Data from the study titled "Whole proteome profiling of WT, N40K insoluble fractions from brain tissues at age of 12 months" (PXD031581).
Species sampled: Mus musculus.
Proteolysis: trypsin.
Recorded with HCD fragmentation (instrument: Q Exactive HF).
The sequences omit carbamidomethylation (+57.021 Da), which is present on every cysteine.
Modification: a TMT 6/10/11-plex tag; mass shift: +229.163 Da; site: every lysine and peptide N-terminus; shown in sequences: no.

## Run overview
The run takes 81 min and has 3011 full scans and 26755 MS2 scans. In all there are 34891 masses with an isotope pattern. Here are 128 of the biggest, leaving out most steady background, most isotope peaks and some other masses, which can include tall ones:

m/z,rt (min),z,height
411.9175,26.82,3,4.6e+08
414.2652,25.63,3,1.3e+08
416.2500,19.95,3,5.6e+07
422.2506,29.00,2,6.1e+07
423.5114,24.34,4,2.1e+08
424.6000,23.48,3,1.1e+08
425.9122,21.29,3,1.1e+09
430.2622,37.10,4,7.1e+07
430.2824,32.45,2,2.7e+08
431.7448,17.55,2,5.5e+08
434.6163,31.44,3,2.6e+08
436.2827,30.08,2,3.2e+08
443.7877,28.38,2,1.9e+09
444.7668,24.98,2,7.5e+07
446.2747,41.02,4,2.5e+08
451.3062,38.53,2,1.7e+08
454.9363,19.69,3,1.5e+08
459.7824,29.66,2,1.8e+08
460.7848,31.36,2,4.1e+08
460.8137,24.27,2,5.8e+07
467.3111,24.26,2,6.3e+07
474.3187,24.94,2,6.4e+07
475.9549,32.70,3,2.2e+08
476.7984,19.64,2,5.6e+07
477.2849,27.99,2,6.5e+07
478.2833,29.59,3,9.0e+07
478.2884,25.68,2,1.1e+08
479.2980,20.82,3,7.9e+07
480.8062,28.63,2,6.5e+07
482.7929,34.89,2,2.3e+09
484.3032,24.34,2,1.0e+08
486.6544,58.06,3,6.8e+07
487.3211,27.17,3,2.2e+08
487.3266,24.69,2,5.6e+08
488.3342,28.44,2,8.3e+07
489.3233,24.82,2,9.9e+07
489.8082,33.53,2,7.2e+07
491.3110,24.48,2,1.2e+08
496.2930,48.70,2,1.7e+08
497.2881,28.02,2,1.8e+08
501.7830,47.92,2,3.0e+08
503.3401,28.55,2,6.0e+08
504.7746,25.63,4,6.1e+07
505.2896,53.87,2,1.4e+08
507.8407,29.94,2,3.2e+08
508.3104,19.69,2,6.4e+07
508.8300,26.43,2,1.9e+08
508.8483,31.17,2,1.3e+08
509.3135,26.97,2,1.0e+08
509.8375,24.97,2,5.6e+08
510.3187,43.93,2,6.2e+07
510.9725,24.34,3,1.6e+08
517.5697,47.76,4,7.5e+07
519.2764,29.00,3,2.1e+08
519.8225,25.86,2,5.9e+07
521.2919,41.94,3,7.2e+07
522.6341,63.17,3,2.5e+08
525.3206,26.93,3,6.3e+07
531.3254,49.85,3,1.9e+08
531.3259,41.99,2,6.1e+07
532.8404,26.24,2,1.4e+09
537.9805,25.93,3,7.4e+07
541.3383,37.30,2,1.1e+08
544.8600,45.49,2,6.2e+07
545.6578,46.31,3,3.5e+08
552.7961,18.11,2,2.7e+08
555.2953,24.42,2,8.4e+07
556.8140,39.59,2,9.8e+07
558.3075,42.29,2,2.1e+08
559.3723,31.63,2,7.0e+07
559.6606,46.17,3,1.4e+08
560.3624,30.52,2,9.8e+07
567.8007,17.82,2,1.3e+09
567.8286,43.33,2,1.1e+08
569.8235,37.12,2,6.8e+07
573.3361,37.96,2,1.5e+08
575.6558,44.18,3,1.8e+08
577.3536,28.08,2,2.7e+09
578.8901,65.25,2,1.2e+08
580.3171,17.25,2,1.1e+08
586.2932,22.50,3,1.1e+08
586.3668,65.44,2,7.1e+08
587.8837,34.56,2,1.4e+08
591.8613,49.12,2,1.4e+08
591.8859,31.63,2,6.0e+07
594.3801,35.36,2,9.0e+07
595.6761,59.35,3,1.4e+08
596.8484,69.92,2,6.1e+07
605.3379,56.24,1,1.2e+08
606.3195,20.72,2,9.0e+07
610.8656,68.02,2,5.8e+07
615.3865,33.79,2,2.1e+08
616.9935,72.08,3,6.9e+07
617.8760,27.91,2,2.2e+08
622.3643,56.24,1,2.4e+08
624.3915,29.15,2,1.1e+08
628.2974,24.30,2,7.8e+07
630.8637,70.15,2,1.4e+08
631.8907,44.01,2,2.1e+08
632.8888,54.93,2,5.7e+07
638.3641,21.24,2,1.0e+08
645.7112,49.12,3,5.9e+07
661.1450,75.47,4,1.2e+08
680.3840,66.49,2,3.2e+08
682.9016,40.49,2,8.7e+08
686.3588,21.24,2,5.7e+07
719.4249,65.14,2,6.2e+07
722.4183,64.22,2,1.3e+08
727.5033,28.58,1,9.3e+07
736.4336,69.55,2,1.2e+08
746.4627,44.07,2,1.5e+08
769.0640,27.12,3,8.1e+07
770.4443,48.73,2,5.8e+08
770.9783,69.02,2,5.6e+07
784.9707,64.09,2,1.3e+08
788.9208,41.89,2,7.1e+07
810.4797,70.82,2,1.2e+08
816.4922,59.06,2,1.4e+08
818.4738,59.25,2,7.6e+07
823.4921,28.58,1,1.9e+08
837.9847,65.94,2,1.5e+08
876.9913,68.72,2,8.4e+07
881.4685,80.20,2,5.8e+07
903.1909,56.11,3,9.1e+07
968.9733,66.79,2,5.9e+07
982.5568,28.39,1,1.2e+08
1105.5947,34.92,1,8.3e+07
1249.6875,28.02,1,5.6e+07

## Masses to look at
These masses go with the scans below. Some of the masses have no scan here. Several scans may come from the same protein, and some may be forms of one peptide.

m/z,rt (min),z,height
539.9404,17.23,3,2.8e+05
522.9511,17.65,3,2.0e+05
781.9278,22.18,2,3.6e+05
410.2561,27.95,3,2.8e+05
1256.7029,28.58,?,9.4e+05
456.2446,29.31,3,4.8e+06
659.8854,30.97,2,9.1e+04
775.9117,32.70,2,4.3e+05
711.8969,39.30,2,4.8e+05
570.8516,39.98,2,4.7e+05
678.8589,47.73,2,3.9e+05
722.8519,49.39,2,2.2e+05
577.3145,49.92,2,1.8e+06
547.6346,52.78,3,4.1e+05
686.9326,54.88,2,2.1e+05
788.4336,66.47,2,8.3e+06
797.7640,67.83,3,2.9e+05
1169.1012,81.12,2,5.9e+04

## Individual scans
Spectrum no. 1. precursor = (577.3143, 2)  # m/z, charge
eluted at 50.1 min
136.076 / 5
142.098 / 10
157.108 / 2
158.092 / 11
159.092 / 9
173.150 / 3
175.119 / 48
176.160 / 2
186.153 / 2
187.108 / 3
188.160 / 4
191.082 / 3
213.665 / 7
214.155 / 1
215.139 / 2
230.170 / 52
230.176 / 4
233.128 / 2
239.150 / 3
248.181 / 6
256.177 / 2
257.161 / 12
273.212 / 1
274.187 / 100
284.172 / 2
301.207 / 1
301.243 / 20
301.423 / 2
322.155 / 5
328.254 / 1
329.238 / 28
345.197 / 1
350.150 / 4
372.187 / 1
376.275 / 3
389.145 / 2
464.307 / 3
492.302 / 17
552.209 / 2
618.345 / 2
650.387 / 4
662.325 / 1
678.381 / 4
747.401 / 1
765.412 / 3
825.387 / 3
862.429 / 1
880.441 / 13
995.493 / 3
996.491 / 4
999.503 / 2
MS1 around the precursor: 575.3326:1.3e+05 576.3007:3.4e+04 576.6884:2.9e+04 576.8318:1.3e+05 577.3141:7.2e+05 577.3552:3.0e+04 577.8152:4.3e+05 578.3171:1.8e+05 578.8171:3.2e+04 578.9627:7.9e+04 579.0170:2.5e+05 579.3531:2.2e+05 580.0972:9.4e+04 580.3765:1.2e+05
Assigned peaks:
274.187: y2
230.170: whole tag
175.119: y1
329.238: b1
301.243: a1
492.302: b2
880.441: b5
257.161: y2-NH3
158.092: y1-NH3
159.092: imm. W
136.076: imm. Y
322.155: int YW-CO
350.150: int YW
678.381: b3
650.387: a3
464.307: a2
765.412: b4
825.387: y6
552.209: int YWSD
256.177: y2-H2O
157.108: y1-H2O
389.145: int WSD
662.325: y5
372.187: y3-NH3
862.429: b5-H2O
747.401: b4-H2O
Best match: VYWSDVR
Certainty: near certain
From: Prolow-density lipoprotein receptor-related protein 1 (Lrp1, Q91ZX7)

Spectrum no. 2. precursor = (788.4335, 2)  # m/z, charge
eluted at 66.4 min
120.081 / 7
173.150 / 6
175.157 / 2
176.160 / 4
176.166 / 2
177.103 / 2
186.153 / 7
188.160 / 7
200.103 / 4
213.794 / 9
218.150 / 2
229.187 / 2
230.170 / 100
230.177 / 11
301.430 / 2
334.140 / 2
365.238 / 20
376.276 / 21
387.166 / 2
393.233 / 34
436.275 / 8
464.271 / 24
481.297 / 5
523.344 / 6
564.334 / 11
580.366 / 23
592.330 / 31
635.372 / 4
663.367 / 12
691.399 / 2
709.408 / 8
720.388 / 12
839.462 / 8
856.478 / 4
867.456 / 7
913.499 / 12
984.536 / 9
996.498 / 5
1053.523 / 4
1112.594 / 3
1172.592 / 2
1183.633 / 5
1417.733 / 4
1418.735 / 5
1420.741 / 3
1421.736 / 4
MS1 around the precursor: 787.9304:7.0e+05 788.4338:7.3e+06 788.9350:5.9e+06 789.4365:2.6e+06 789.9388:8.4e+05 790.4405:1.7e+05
Assigned peaks:
230.170: whole tag
393.233: b1
592.330: b3
464.271: b2
580.366: y3
376.276: y1
365.238: a1
720.388: b5
913.499: y6
663.367: b4
564.334: a3
984.536: y7
436.275: a2
839.462: a6
709.408: y4
120.081: imm. F
867.456: b6
523.344: y2
996.498: b7
1183.633: y9
1053.523: b8
200.103: int AQ
856.478: y5
635.372: a4
1112.594: y8
691.399: y4-H2O
334.140: int GFE
Best match: YAQAGFEGFK
Certainty: near certain
From: U5 small nuclear ribonucleoprotein 200 kDa helicase (Snrnp200, Q6P4T2)

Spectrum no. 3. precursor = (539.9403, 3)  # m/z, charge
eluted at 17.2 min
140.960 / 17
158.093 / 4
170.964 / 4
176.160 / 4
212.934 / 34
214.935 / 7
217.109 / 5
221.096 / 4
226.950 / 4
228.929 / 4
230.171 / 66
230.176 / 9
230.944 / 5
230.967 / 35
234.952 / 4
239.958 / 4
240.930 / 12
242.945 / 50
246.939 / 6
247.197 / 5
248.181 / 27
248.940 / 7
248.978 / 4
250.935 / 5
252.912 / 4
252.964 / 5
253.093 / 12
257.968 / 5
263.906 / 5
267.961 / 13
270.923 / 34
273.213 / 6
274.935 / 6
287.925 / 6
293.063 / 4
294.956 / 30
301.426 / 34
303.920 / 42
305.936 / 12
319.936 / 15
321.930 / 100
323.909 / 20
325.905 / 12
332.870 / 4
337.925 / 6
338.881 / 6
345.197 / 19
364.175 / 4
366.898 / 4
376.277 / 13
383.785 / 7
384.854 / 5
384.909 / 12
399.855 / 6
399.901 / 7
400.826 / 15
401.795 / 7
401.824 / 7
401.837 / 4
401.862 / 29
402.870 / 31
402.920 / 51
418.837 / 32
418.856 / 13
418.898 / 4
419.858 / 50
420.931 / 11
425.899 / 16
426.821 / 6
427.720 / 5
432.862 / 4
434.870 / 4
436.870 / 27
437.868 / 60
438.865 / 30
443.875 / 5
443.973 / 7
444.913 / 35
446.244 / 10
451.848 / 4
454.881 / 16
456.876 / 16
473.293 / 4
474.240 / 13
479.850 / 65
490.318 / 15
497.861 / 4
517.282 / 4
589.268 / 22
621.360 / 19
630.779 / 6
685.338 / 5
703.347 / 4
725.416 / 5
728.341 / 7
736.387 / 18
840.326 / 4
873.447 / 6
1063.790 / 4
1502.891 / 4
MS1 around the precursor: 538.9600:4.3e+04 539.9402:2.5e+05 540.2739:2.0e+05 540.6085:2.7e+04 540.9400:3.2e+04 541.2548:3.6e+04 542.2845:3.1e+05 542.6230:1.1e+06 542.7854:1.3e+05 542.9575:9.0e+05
Assigned peaks:
230.171: whole tag
589.268: b3
621.360: y3
345.197: b1
736.387: y4
490.318: y2
474.240: b2
376.277: y1
446.244: a2
728.341: b4-NH3
873.447: y5
473.293: y2-NH3
Best match: DEDRHDMNK
Certainty: very likely
From: U5 small nuclear ribonucleoprotein 200 kDa helicase (Snrnp200, Q6P4T2)

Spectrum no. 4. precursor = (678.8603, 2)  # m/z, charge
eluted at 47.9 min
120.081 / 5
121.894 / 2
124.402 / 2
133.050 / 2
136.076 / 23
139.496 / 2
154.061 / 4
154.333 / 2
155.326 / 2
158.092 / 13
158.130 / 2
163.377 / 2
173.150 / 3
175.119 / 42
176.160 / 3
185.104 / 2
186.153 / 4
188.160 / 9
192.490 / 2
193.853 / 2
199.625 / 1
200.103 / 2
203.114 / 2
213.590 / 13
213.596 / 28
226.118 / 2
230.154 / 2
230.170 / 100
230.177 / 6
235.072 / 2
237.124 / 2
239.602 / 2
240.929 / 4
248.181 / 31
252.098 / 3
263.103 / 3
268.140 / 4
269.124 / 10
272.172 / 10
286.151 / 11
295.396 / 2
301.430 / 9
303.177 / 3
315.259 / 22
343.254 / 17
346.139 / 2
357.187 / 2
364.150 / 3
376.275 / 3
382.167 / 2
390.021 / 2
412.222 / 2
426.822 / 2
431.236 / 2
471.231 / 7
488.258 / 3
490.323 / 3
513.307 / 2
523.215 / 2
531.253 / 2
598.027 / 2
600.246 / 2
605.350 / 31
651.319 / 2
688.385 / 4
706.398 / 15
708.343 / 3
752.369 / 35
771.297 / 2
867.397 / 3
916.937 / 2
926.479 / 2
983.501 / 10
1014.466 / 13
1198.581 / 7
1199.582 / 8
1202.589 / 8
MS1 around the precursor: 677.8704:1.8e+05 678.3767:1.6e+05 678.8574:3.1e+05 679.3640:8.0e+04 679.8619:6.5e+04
Assigned peaks:
230.170: whole tag
175.119: y1
752.369: y7
605.350: b3
136.076: imm. Y
315.259: a1
343.254: b1
706.398: b4
158.092: y1-NH3
1014.466: y9
286.151: y2-NH3
983.501: b7
471.231: y5-NH3
120.081: imm. F
688.385: b4-H2O
364.150: int FDT
867.397: y8
303.177: y2
263.103: int FD
488.258: y5
490.323: b2
926.479: b6
346.139: int FDT-H2O
651.319: y6
200.103: int AQ
431.236: y4
357.187: y3-NH3
Best match: IFDTYGGAQR
Certainty: near certain
From: ELMO domain-containing protein 2 (Elmod2, Q8BGF6)

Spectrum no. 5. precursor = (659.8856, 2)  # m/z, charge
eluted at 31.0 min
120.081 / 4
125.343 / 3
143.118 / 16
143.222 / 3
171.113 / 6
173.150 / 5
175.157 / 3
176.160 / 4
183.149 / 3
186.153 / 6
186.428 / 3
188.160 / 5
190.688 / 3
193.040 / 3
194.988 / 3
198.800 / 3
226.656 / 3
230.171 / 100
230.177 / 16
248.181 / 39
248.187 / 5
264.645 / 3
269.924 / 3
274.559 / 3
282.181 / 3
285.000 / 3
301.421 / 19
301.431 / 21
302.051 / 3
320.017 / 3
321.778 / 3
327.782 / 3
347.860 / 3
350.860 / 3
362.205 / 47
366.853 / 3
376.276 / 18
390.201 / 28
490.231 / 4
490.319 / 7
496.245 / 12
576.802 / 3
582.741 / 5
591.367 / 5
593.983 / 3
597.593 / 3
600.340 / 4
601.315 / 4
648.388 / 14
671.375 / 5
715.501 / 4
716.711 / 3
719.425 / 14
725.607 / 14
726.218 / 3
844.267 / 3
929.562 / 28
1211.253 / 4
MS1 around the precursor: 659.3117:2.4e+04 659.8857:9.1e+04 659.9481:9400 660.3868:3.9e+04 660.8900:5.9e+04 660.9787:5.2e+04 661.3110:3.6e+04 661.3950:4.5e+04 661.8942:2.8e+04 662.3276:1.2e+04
Assigned peaks:
230.171: whole tag
362.205: a1
929.562: y7
390.201: b1
376.276: y1
648.388: y4
719.425: y5
490.319: y2
671.375: b4
591.367: y3
600.340: b3
282.181: int PLA
Best match: CPLAGTNK
Certainty: very likely
From: Polymerase (RNA) I polypeptide D (Polr1d, Q9D1M1)

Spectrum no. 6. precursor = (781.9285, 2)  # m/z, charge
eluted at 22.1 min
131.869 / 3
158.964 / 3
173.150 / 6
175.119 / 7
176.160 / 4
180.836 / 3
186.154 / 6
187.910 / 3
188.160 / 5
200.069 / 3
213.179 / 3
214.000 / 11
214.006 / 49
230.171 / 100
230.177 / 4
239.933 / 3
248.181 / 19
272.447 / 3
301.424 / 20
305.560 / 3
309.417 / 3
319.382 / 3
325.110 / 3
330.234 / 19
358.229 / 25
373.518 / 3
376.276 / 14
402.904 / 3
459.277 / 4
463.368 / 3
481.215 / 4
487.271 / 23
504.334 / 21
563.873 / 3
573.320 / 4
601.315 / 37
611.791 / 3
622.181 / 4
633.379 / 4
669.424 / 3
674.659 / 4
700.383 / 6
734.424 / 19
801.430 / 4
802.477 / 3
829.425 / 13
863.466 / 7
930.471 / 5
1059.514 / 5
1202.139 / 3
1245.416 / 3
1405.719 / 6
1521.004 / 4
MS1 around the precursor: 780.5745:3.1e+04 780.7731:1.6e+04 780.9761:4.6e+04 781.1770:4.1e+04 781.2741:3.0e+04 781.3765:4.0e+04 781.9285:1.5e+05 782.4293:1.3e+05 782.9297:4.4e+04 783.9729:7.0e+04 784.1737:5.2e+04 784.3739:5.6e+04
Assigned peaks:
230.171: whole tag
601.315: b3
358.229: b1
487.271: b2
504.334: y2
734.424: y4
330.234: a1
376.276: y1
829.425: b5
863.466: y5
700.383: b4
1059.514: b7
930.471: b6
573.320: a3
459.277: a2
801.430: a5
633.379: y3
Best match: QENVETEQK
Certainty: near certain
From: Kinesin heavy chain isoform 5A (Kif5a, P33175)

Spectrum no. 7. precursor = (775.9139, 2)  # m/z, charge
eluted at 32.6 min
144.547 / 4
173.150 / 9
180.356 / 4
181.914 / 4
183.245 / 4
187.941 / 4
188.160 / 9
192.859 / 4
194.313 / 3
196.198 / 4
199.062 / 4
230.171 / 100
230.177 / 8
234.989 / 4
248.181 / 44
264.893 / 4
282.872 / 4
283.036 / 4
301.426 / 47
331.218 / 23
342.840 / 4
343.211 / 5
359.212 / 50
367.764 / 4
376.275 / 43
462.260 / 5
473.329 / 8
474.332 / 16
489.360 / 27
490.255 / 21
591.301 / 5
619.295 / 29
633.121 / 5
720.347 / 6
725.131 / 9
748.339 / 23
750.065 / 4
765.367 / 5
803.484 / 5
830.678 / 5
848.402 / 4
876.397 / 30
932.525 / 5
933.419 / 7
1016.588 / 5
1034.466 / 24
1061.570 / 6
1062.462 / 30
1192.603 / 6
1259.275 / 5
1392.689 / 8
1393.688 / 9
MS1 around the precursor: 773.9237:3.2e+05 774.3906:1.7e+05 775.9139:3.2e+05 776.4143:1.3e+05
Assigned peaks:
230.171: whole tag
359.212: b1
376.275: y1
1062.462: b7
876.397: b5
619.295: b3
489.360: y2
1034.466: a7
748.339: b4
331.218: a1
490.255: b2
933.419: b6
1061.570: y7
1192.603: y8
720.347: a4
462.260: a2
591.301: a3
932.525: y6
803.484: y5
848.402: a5
Best match: EMEEQGEIK
Certainty: near certain
From: Ecotropic viral integration site 5 protein (Evi5, P97366)

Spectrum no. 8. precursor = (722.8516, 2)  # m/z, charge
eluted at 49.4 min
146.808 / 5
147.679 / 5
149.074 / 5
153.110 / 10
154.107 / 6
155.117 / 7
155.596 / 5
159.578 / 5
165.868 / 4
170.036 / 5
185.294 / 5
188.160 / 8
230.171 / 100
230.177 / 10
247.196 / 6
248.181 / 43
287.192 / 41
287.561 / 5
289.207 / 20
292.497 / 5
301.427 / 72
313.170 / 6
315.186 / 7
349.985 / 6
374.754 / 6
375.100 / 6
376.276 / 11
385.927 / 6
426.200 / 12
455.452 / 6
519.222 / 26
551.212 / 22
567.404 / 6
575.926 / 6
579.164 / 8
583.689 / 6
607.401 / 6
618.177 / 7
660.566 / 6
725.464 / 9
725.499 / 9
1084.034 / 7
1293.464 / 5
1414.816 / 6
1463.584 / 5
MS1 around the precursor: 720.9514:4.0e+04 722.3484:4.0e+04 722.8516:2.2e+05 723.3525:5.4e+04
Assigned peaks: nothing assigned
Best match: no peptide assigned

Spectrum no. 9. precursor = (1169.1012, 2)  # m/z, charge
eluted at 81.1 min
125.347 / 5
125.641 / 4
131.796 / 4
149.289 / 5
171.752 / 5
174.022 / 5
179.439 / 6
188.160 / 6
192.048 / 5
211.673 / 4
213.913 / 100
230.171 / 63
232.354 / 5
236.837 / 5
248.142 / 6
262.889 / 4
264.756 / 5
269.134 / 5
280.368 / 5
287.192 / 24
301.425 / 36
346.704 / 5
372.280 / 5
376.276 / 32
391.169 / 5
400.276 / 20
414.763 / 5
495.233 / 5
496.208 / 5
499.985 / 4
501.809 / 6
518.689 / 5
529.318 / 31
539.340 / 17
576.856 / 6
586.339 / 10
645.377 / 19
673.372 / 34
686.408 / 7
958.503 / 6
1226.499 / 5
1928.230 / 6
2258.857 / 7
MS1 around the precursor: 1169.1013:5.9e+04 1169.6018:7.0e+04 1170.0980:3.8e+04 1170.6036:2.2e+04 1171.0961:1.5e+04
Assigned peaks:
230.171: whole tag
673.372: b5
376.276: y1
529.318: b3
287.192: b1
400.276: b2
645.377: a5
539.340: y2
586.339: b4
686.408: y3
958.503: b8
372.280: a2
Best match: GLEGSPSTPTMNSYFYK
Certainty: near certain
From: Protein VAC14 homolog (Vac14, Q80WQ2)

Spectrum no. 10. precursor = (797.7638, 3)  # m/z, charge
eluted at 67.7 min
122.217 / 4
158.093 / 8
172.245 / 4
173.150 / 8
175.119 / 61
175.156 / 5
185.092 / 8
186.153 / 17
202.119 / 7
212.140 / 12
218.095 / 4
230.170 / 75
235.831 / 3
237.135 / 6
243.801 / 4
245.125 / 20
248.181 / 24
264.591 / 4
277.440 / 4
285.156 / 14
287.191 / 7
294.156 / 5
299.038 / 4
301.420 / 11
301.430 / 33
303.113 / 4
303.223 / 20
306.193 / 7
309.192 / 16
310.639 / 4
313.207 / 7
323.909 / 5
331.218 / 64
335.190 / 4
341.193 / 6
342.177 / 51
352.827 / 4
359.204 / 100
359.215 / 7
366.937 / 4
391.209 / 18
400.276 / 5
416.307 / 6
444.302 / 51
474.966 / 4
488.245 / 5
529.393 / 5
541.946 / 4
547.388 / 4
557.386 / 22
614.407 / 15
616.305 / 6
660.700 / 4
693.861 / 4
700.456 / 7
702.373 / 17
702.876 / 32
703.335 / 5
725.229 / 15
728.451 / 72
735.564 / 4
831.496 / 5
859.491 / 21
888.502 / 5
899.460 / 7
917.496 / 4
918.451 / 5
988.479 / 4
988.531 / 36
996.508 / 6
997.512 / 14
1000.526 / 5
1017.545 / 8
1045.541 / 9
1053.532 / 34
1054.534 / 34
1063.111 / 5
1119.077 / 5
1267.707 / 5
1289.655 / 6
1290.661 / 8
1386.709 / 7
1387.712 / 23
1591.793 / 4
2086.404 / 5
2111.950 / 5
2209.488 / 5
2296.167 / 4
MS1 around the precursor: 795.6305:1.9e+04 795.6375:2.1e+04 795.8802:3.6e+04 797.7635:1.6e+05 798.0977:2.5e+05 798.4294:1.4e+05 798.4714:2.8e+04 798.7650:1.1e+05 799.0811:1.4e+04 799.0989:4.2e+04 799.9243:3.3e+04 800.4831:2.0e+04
Assigned peaks:
359.204: y3
230.170: whole tag
728.451: b5
331.218: b1
175.119: y1
342.177: y3-NH3
444.302: b2
988.531: b7
1054.534: y11 13C
1053.532: y11
557.386: b3
859.491: b6
245.125: y2-NH3
303.223: a1
702.373: y14^2
614.407: b4
285.156: int LGN
158.093: y1-NH3
1290.661: y13-NH3 13C
185.092: int PS
700.456: a5
899.460: y9
1386.709: y14-NH3
416.307: a2
341.193: y3-H2O
616.305: y6
1289.655: y13-NH3
996.508: y10
831.496: a6
703.335: y7
488.245: y4
529.393: a3
303.113: int GNM
693.861: y14-NH3^2
Best match: TILGNMEPPRGPPVSGAEPSR
Certainty: near certain
From: non-specific serine/threonine protein kinase (Araf, E9Q0P8)

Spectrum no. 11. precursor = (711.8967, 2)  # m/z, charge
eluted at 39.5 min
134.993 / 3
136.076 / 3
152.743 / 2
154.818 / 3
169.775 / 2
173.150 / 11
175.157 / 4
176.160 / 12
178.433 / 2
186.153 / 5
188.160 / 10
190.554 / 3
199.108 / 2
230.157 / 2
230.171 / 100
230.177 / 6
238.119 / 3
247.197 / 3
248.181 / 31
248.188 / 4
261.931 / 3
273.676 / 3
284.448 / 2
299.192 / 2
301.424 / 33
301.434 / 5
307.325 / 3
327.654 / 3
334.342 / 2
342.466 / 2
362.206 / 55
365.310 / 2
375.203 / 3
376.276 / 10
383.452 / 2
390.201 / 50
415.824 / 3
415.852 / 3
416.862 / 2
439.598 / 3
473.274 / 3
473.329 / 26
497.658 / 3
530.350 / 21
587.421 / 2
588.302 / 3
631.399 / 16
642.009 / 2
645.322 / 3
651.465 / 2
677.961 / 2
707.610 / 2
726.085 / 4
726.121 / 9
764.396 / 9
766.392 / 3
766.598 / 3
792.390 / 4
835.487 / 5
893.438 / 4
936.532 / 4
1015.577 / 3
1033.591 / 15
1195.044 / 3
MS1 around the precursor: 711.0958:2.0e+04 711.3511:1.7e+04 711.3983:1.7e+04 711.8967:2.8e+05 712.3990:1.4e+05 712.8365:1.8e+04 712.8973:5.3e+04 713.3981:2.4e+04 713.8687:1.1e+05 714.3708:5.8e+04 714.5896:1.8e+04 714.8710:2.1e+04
Assigned peaks:
230.171: whole tag
362.206: a1
390.201: b1
473.329: y2
530.350: y3
631.399: y4
1033.591: y8
376.276: y1
764.396: a5
835.487: y6
936.532: y7
893.438: b6
792.390: b5
588.302: b3
645.322: b4
1015.577: y8-H2O
Best match: CPTGFTGPK
Certainty: near certain
From: Prolow-density lipoprotein receptor-related protein 1 (Lrp1, Q91ZX7)

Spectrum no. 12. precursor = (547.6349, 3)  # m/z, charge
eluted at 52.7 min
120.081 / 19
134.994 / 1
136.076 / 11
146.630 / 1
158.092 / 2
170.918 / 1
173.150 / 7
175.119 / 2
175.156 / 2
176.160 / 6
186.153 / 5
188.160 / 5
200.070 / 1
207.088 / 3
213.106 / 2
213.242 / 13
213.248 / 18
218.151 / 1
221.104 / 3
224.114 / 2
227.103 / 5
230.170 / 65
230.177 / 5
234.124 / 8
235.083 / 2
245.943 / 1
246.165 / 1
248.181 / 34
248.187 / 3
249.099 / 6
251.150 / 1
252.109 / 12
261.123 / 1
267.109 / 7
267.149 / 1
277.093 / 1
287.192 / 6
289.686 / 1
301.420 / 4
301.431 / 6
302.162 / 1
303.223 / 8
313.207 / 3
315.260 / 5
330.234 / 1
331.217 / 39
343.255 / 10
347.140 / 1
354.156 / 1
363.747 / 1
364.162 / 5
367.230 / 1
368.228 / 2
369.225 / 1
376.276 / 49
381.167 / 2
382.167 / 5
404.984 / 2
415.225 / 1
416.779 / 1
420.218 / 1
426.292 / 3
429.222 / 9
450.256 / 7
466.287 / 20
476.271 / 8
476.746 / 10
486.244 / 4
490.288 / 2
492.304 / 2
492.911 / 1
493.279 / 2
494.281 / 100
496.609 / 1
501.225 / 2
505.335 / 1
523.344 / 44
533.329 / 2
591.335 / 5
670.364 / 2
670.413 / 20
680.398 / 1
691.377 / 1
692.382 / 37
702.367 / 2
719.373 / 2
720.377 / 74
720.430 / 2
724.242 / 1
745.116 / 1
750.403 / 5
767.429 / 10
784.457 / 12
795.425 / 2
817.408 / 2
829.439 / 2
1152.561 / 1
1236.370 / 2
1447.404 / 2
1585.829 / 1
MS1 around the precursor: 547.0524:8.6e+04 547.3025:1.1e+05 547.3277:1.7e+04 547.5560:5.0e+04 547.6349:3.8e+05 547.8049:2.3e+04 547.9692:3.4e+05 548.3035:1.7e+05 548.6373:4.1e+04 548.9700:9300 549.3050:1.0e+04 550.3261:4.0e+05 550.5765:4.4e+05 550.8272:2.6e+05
Assigned peaks:
494.281: b2
720.377: b4
230.170: whole tag
376.276: y1
523.344: y2
331.217: b1
692.382: a4
670.413: y3
466.287: a2
120.081: imm. F
784.457: y4
252.109: int HN
136.076: imm. Y
767.429: y4-NH3
429.222: b5^2
303.223: a1
476.271: b2-H2O
267.109: int EH
249.099: int EH-H2O
591.335: b3
364.162: int PEH
227.103: int PE
486.244: b6^2
702.367: b4-H2O
224.114: int HN-CO
420.218: b5-H2O^2
261.123: int YP
505.335: y2-H2O
Best match: TYPEHNFFK
Certainty: near certain
From: Ecotropic viral integration site 5 protein (Evi5, P97366)

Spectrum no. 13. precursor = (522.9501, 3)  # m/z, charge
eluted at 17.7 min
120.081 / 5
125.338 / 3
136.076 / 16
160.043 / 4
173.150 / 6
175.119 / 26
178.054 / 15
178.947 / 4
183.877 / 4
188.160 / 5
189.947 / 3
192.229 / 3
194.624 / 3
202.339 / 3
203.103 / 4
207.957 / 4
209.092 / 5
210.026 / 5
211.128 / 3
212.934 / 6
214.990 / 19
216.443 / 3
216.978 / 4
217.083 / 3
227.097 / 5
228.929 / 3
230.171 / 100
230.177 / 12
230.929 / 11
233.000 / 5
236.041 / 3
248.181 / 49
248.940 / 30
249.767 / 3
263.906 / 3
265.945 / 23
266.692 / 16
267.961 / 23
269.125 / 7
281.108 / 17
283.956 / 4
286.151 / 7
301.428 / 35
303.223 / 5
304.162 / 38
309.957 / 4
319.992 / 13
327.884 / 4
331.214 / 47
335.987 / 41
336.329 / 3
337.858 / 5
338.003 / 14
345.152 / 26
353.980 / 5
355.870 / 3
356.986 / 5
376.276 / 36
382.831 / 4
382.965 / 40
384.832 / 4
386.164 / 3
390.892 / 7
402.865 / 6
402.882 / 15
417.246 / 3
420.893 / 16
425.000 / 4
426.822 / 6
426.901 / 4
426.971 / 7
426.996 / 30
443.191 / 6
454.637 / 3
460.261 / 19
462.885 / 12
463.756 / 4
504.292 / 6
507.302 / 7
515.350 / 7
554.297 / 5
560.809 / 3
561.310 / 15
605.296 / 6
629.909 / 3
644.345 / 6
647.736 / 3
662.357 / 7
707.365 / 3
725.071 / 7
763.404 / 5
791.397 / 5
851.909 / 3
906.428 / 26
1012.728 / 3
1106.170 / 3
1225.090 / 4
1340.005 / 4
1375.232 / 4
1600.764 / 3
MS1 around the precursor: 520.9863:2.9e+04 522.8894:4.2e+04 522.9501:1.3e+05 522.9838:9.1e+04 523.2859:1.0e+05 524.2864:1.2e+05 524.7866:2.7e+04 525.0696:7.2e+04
Assigned peaks:
230.171: whole tag
376.276: y1
906.428: b6
460.261: b2
266.692: y2^2
561.310: b3
662.357: b4
515.350: y2-NH3
644.345: b4-H2O
791.397: b5
303.223: a1
763.404: a5
554.297: y7^2
Best match: TETTEDERK
Certainty: near certain
From: 1-phosphatidylinositol 3-phosphate 5-kinase (Pikfyve, Q9Z1T6)

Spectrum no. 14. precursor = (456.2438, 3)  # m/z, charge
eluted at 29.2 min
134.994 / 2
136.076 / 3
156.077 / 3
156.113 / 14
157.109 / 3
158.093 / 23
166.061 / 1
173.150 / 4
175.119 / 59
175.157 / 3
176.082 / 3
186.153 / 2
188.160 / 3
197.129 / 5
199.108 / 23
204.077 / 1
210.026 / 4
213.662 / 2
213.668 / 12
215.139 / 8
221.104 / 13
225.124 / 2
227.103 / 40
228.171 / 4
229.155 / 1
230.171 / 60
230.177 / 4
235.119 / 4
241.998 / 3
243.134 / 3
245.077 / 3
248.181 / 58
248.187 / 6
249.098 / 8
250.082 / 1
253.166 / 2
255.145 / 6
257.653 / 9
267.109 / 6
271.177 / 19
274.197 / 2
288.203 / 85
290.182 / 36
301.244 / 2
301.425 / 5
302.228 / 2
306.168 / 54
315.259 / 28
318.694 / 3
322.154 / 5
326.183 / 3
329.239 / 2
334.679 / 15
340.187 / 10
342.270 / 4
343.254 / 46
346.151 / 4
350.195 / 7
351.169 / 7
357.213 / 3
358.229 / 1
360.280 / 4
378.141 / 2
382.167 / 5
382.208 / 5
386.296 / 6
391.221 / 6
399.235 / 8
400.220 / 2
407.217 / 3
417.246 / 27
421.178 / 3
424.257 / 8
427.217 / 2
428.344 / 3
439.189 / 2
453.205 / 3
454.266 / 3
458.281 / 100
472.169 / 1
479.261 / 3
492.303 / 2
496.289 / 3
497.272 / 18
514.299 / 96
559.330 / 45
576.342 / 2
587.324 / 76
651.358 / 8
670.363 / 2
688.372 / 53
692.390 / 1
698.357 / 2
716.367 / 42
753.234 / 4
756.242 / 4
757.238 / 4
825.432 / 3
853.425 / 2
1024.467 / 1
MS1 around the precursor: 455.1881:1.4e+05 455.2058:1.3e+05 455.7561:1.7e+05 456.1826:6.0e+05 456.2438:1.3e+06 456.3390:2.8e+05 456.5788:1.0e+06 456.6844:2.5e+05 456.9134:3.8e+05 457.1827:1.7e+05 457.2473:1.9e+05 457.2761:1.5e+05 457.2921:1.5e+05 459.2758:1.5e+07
Assigned peaks:
458.281: b2
514.299: y4
288.203: y2
587.324: b3
230.171: whole tag
175.119: y1
688.372: a4
343.254: b1
559.330: a3
716.367: b4
227.103: int PE
315.259: a1
417.246: y3
199.108: int PE-CO
158.093: y1-NH3
271.177: y2-NH3
497.272: y4-NH3
340.187: int PEL
257.653: y4^2
249.098: int EH-H2O
215.139: int EL-CO
399.235: y3-H2O
651.358: y5
267.109: int EH
235.119: int HP
496.289: y4-H2O
243.134: int EL
825.432: a5
245.077: int DE
157.109: y1-H2O
326.183: y5^2
853.425: b5
225.124: int EL-H2O
698.357: b4-H2O
400.220: y3-NH3
427.217: b5^2
1024.467: y8
Best match: LDEEHPELR
Certainty: near certain
From: Secernin-1 (Scrn1, Q9CZC8)

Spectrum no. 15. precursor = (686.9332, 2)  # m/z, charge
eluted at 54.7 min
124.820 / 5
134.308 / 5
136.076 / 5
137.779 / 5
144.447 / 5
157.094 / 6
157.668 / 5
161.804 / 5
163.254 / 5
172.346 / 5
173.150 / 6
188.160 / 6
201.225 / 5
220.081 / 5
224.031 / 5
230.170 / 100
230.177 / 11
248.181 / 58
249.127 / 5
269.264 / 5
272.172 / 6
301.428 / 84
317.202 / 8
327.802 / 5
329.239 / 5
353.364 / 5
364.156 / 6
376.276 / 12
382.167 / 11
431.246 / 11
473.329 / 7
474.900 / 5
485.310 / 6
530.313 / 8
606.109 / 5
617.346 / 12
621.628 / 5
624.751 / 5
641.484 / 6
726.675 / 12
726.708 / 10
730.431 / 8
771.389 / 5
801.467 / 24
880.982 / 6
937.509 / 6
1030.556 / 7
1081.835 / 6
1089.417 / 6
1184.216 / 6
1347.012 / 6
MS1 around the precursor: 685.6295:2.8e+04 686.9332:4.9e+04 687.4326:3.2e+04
Assigned peaks:
230.170: whole tag
801.467: b6
617.346: b4
431.246: b2
730.431: b5
530.313: b3
317.202: b1
473.329: y2
Best match: SNVSIAVKP
Certainty: very likely
From: Protein arginine N-methyltransferase 9 (Prmt9, Q3U3W5)

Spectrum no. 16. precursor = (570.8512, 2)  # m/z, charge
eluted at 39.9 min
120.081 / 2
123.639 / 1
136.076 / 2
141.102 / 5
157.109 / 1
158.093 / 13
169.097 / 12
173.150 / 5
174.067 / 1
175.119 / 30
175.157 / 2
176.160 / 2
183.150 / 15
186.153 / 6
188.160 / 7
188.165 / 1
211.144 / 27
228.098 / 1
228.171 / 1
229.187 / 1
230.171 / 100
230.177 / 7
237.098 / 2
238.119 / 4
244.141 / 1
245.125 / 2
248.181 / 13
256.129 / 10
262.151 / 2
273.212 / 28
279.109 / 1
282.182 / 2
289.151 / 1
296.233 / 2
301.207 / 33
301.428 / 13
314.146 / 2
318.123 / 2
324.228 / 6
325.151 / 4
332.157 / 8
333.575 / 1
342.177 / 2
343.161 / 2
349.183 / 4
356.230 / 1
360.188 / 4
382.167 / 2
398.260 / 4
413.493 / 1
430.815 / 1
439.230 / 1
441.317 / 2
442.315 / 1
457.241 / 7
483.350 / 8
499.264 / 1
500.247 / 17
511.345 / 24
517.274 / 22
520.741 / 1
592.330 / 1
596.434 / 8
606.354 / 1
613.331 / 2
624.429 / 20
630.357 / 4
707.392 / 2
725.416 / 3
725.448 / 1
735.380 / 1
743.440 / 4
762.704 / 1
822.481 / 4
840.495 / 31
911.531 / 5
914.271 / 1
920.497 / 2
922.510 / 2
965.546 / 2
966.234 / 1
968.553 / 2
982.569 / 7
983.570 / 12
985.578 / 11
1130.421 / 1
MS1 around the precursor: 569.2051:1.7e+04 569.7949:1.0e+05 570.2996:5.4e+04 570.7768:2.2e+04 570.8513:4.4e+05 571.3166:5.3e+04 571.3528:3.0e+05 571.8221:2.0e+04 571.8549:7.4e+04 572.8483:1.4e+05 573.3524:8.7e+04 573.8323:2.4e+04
Assigned peaks:
230.171: whole tag
301.207: b1
840.495: y8
175.119: y1
273.212: a1
211.144: int PL
511.345: b3
517.274: y5
624.429: b4
500.247: y5-NH3
183.150: int PL-CO
158.093: y1-NH3
169.097: int PA
256.129: int PAS
596.434: a4
483.350: a3
332.157: y3-NH3
324.228: int PLI
141.102: int PA-CO
398.260: b2
630.357: y6
349.183: y3
822.481: y8-H2O
238.119: int PAS-H2O
743.440: y7
245.125: y2-NH3
282.182: int IPA
262.151: y2
613.331: y6-NH3
343.161: int PASS
499.264: y5-H2O
244.141: y2-H2O
157.109: y1-H2O
Best match: APLIPASSR
Certainty: near certain
From: Coiled-coil and C2 domain-containing protein 1A (Cc2d1a, Q8K1A6)

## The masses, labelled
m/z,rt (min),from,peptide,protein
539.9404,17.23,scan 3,DEDRHDMNK,Snrnp200
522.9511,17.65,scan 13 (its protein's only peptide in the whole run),TETTEDERK,Pikfyve (rests on one peptide)
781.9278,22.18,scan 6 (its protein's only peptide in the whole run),QENVETEQK,Kif5a (rests on one peptide)
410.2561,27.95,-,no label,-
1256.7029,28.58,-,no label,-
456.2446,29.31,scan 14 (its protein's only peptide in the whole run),LDEEHPELR,Scrn1 (rests on one peptide)
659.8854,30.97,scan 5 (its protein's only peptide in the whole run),CPLAGTNK,Polr1d (rests on one peptide)
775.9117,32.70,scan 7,EMEEQGEIK,Evi5
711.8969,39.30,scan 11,CPTGFTGPK,Lrp1
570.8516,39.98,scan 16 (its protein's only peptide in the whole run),APLIPASSR,Cc2d1a (rests on one peptide)
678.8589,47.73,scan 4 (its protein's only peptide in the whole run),IFDTYGGAQR,Elmod2 (rests on one peptide)
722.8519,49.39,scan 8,no label,-
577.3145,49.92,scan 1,VYWSDVR,Lrp1
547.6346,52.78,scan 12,TYPEHNFFK,Evi5
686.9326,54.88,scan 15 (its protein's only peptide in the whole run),SNVSIAVKP,Prmt9 (rests on one peptide)
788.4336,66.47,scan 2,YAQAGFEGFK,Snrnp200
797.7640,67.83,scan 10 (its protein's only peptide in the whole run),TILGNMEPPRGPPVSGAEPSR,Araf (rests on one peptide)
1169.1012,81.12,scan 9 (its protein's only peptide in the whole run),GLEGSPSTPTMNSYFYK,Vac14 (rests on one peptide)

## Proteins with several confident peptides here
- Scans 1 and 11: 2 peptides of Prolow-density lipoprotein receptor-related protein 1 (Lrp1, Q91ZX7). These scans cover residues 1630-1636 and 4259-4267 of its 4545 residues.
- Scans 2 and 3: 2 peptides of U5 small nuclear ribonucleoprotein 200 kDa helicase (Snrnp200, Q6P4T2). These scans cover residues 75-83 and 470-479 of its 2136 residues.
- Scans 7 and 12: 2 peptides of Ecotropic viral integration site 5 protein (Evi5, P97366). These scans cover residues 209-217 and 422-430 of its 809 residues.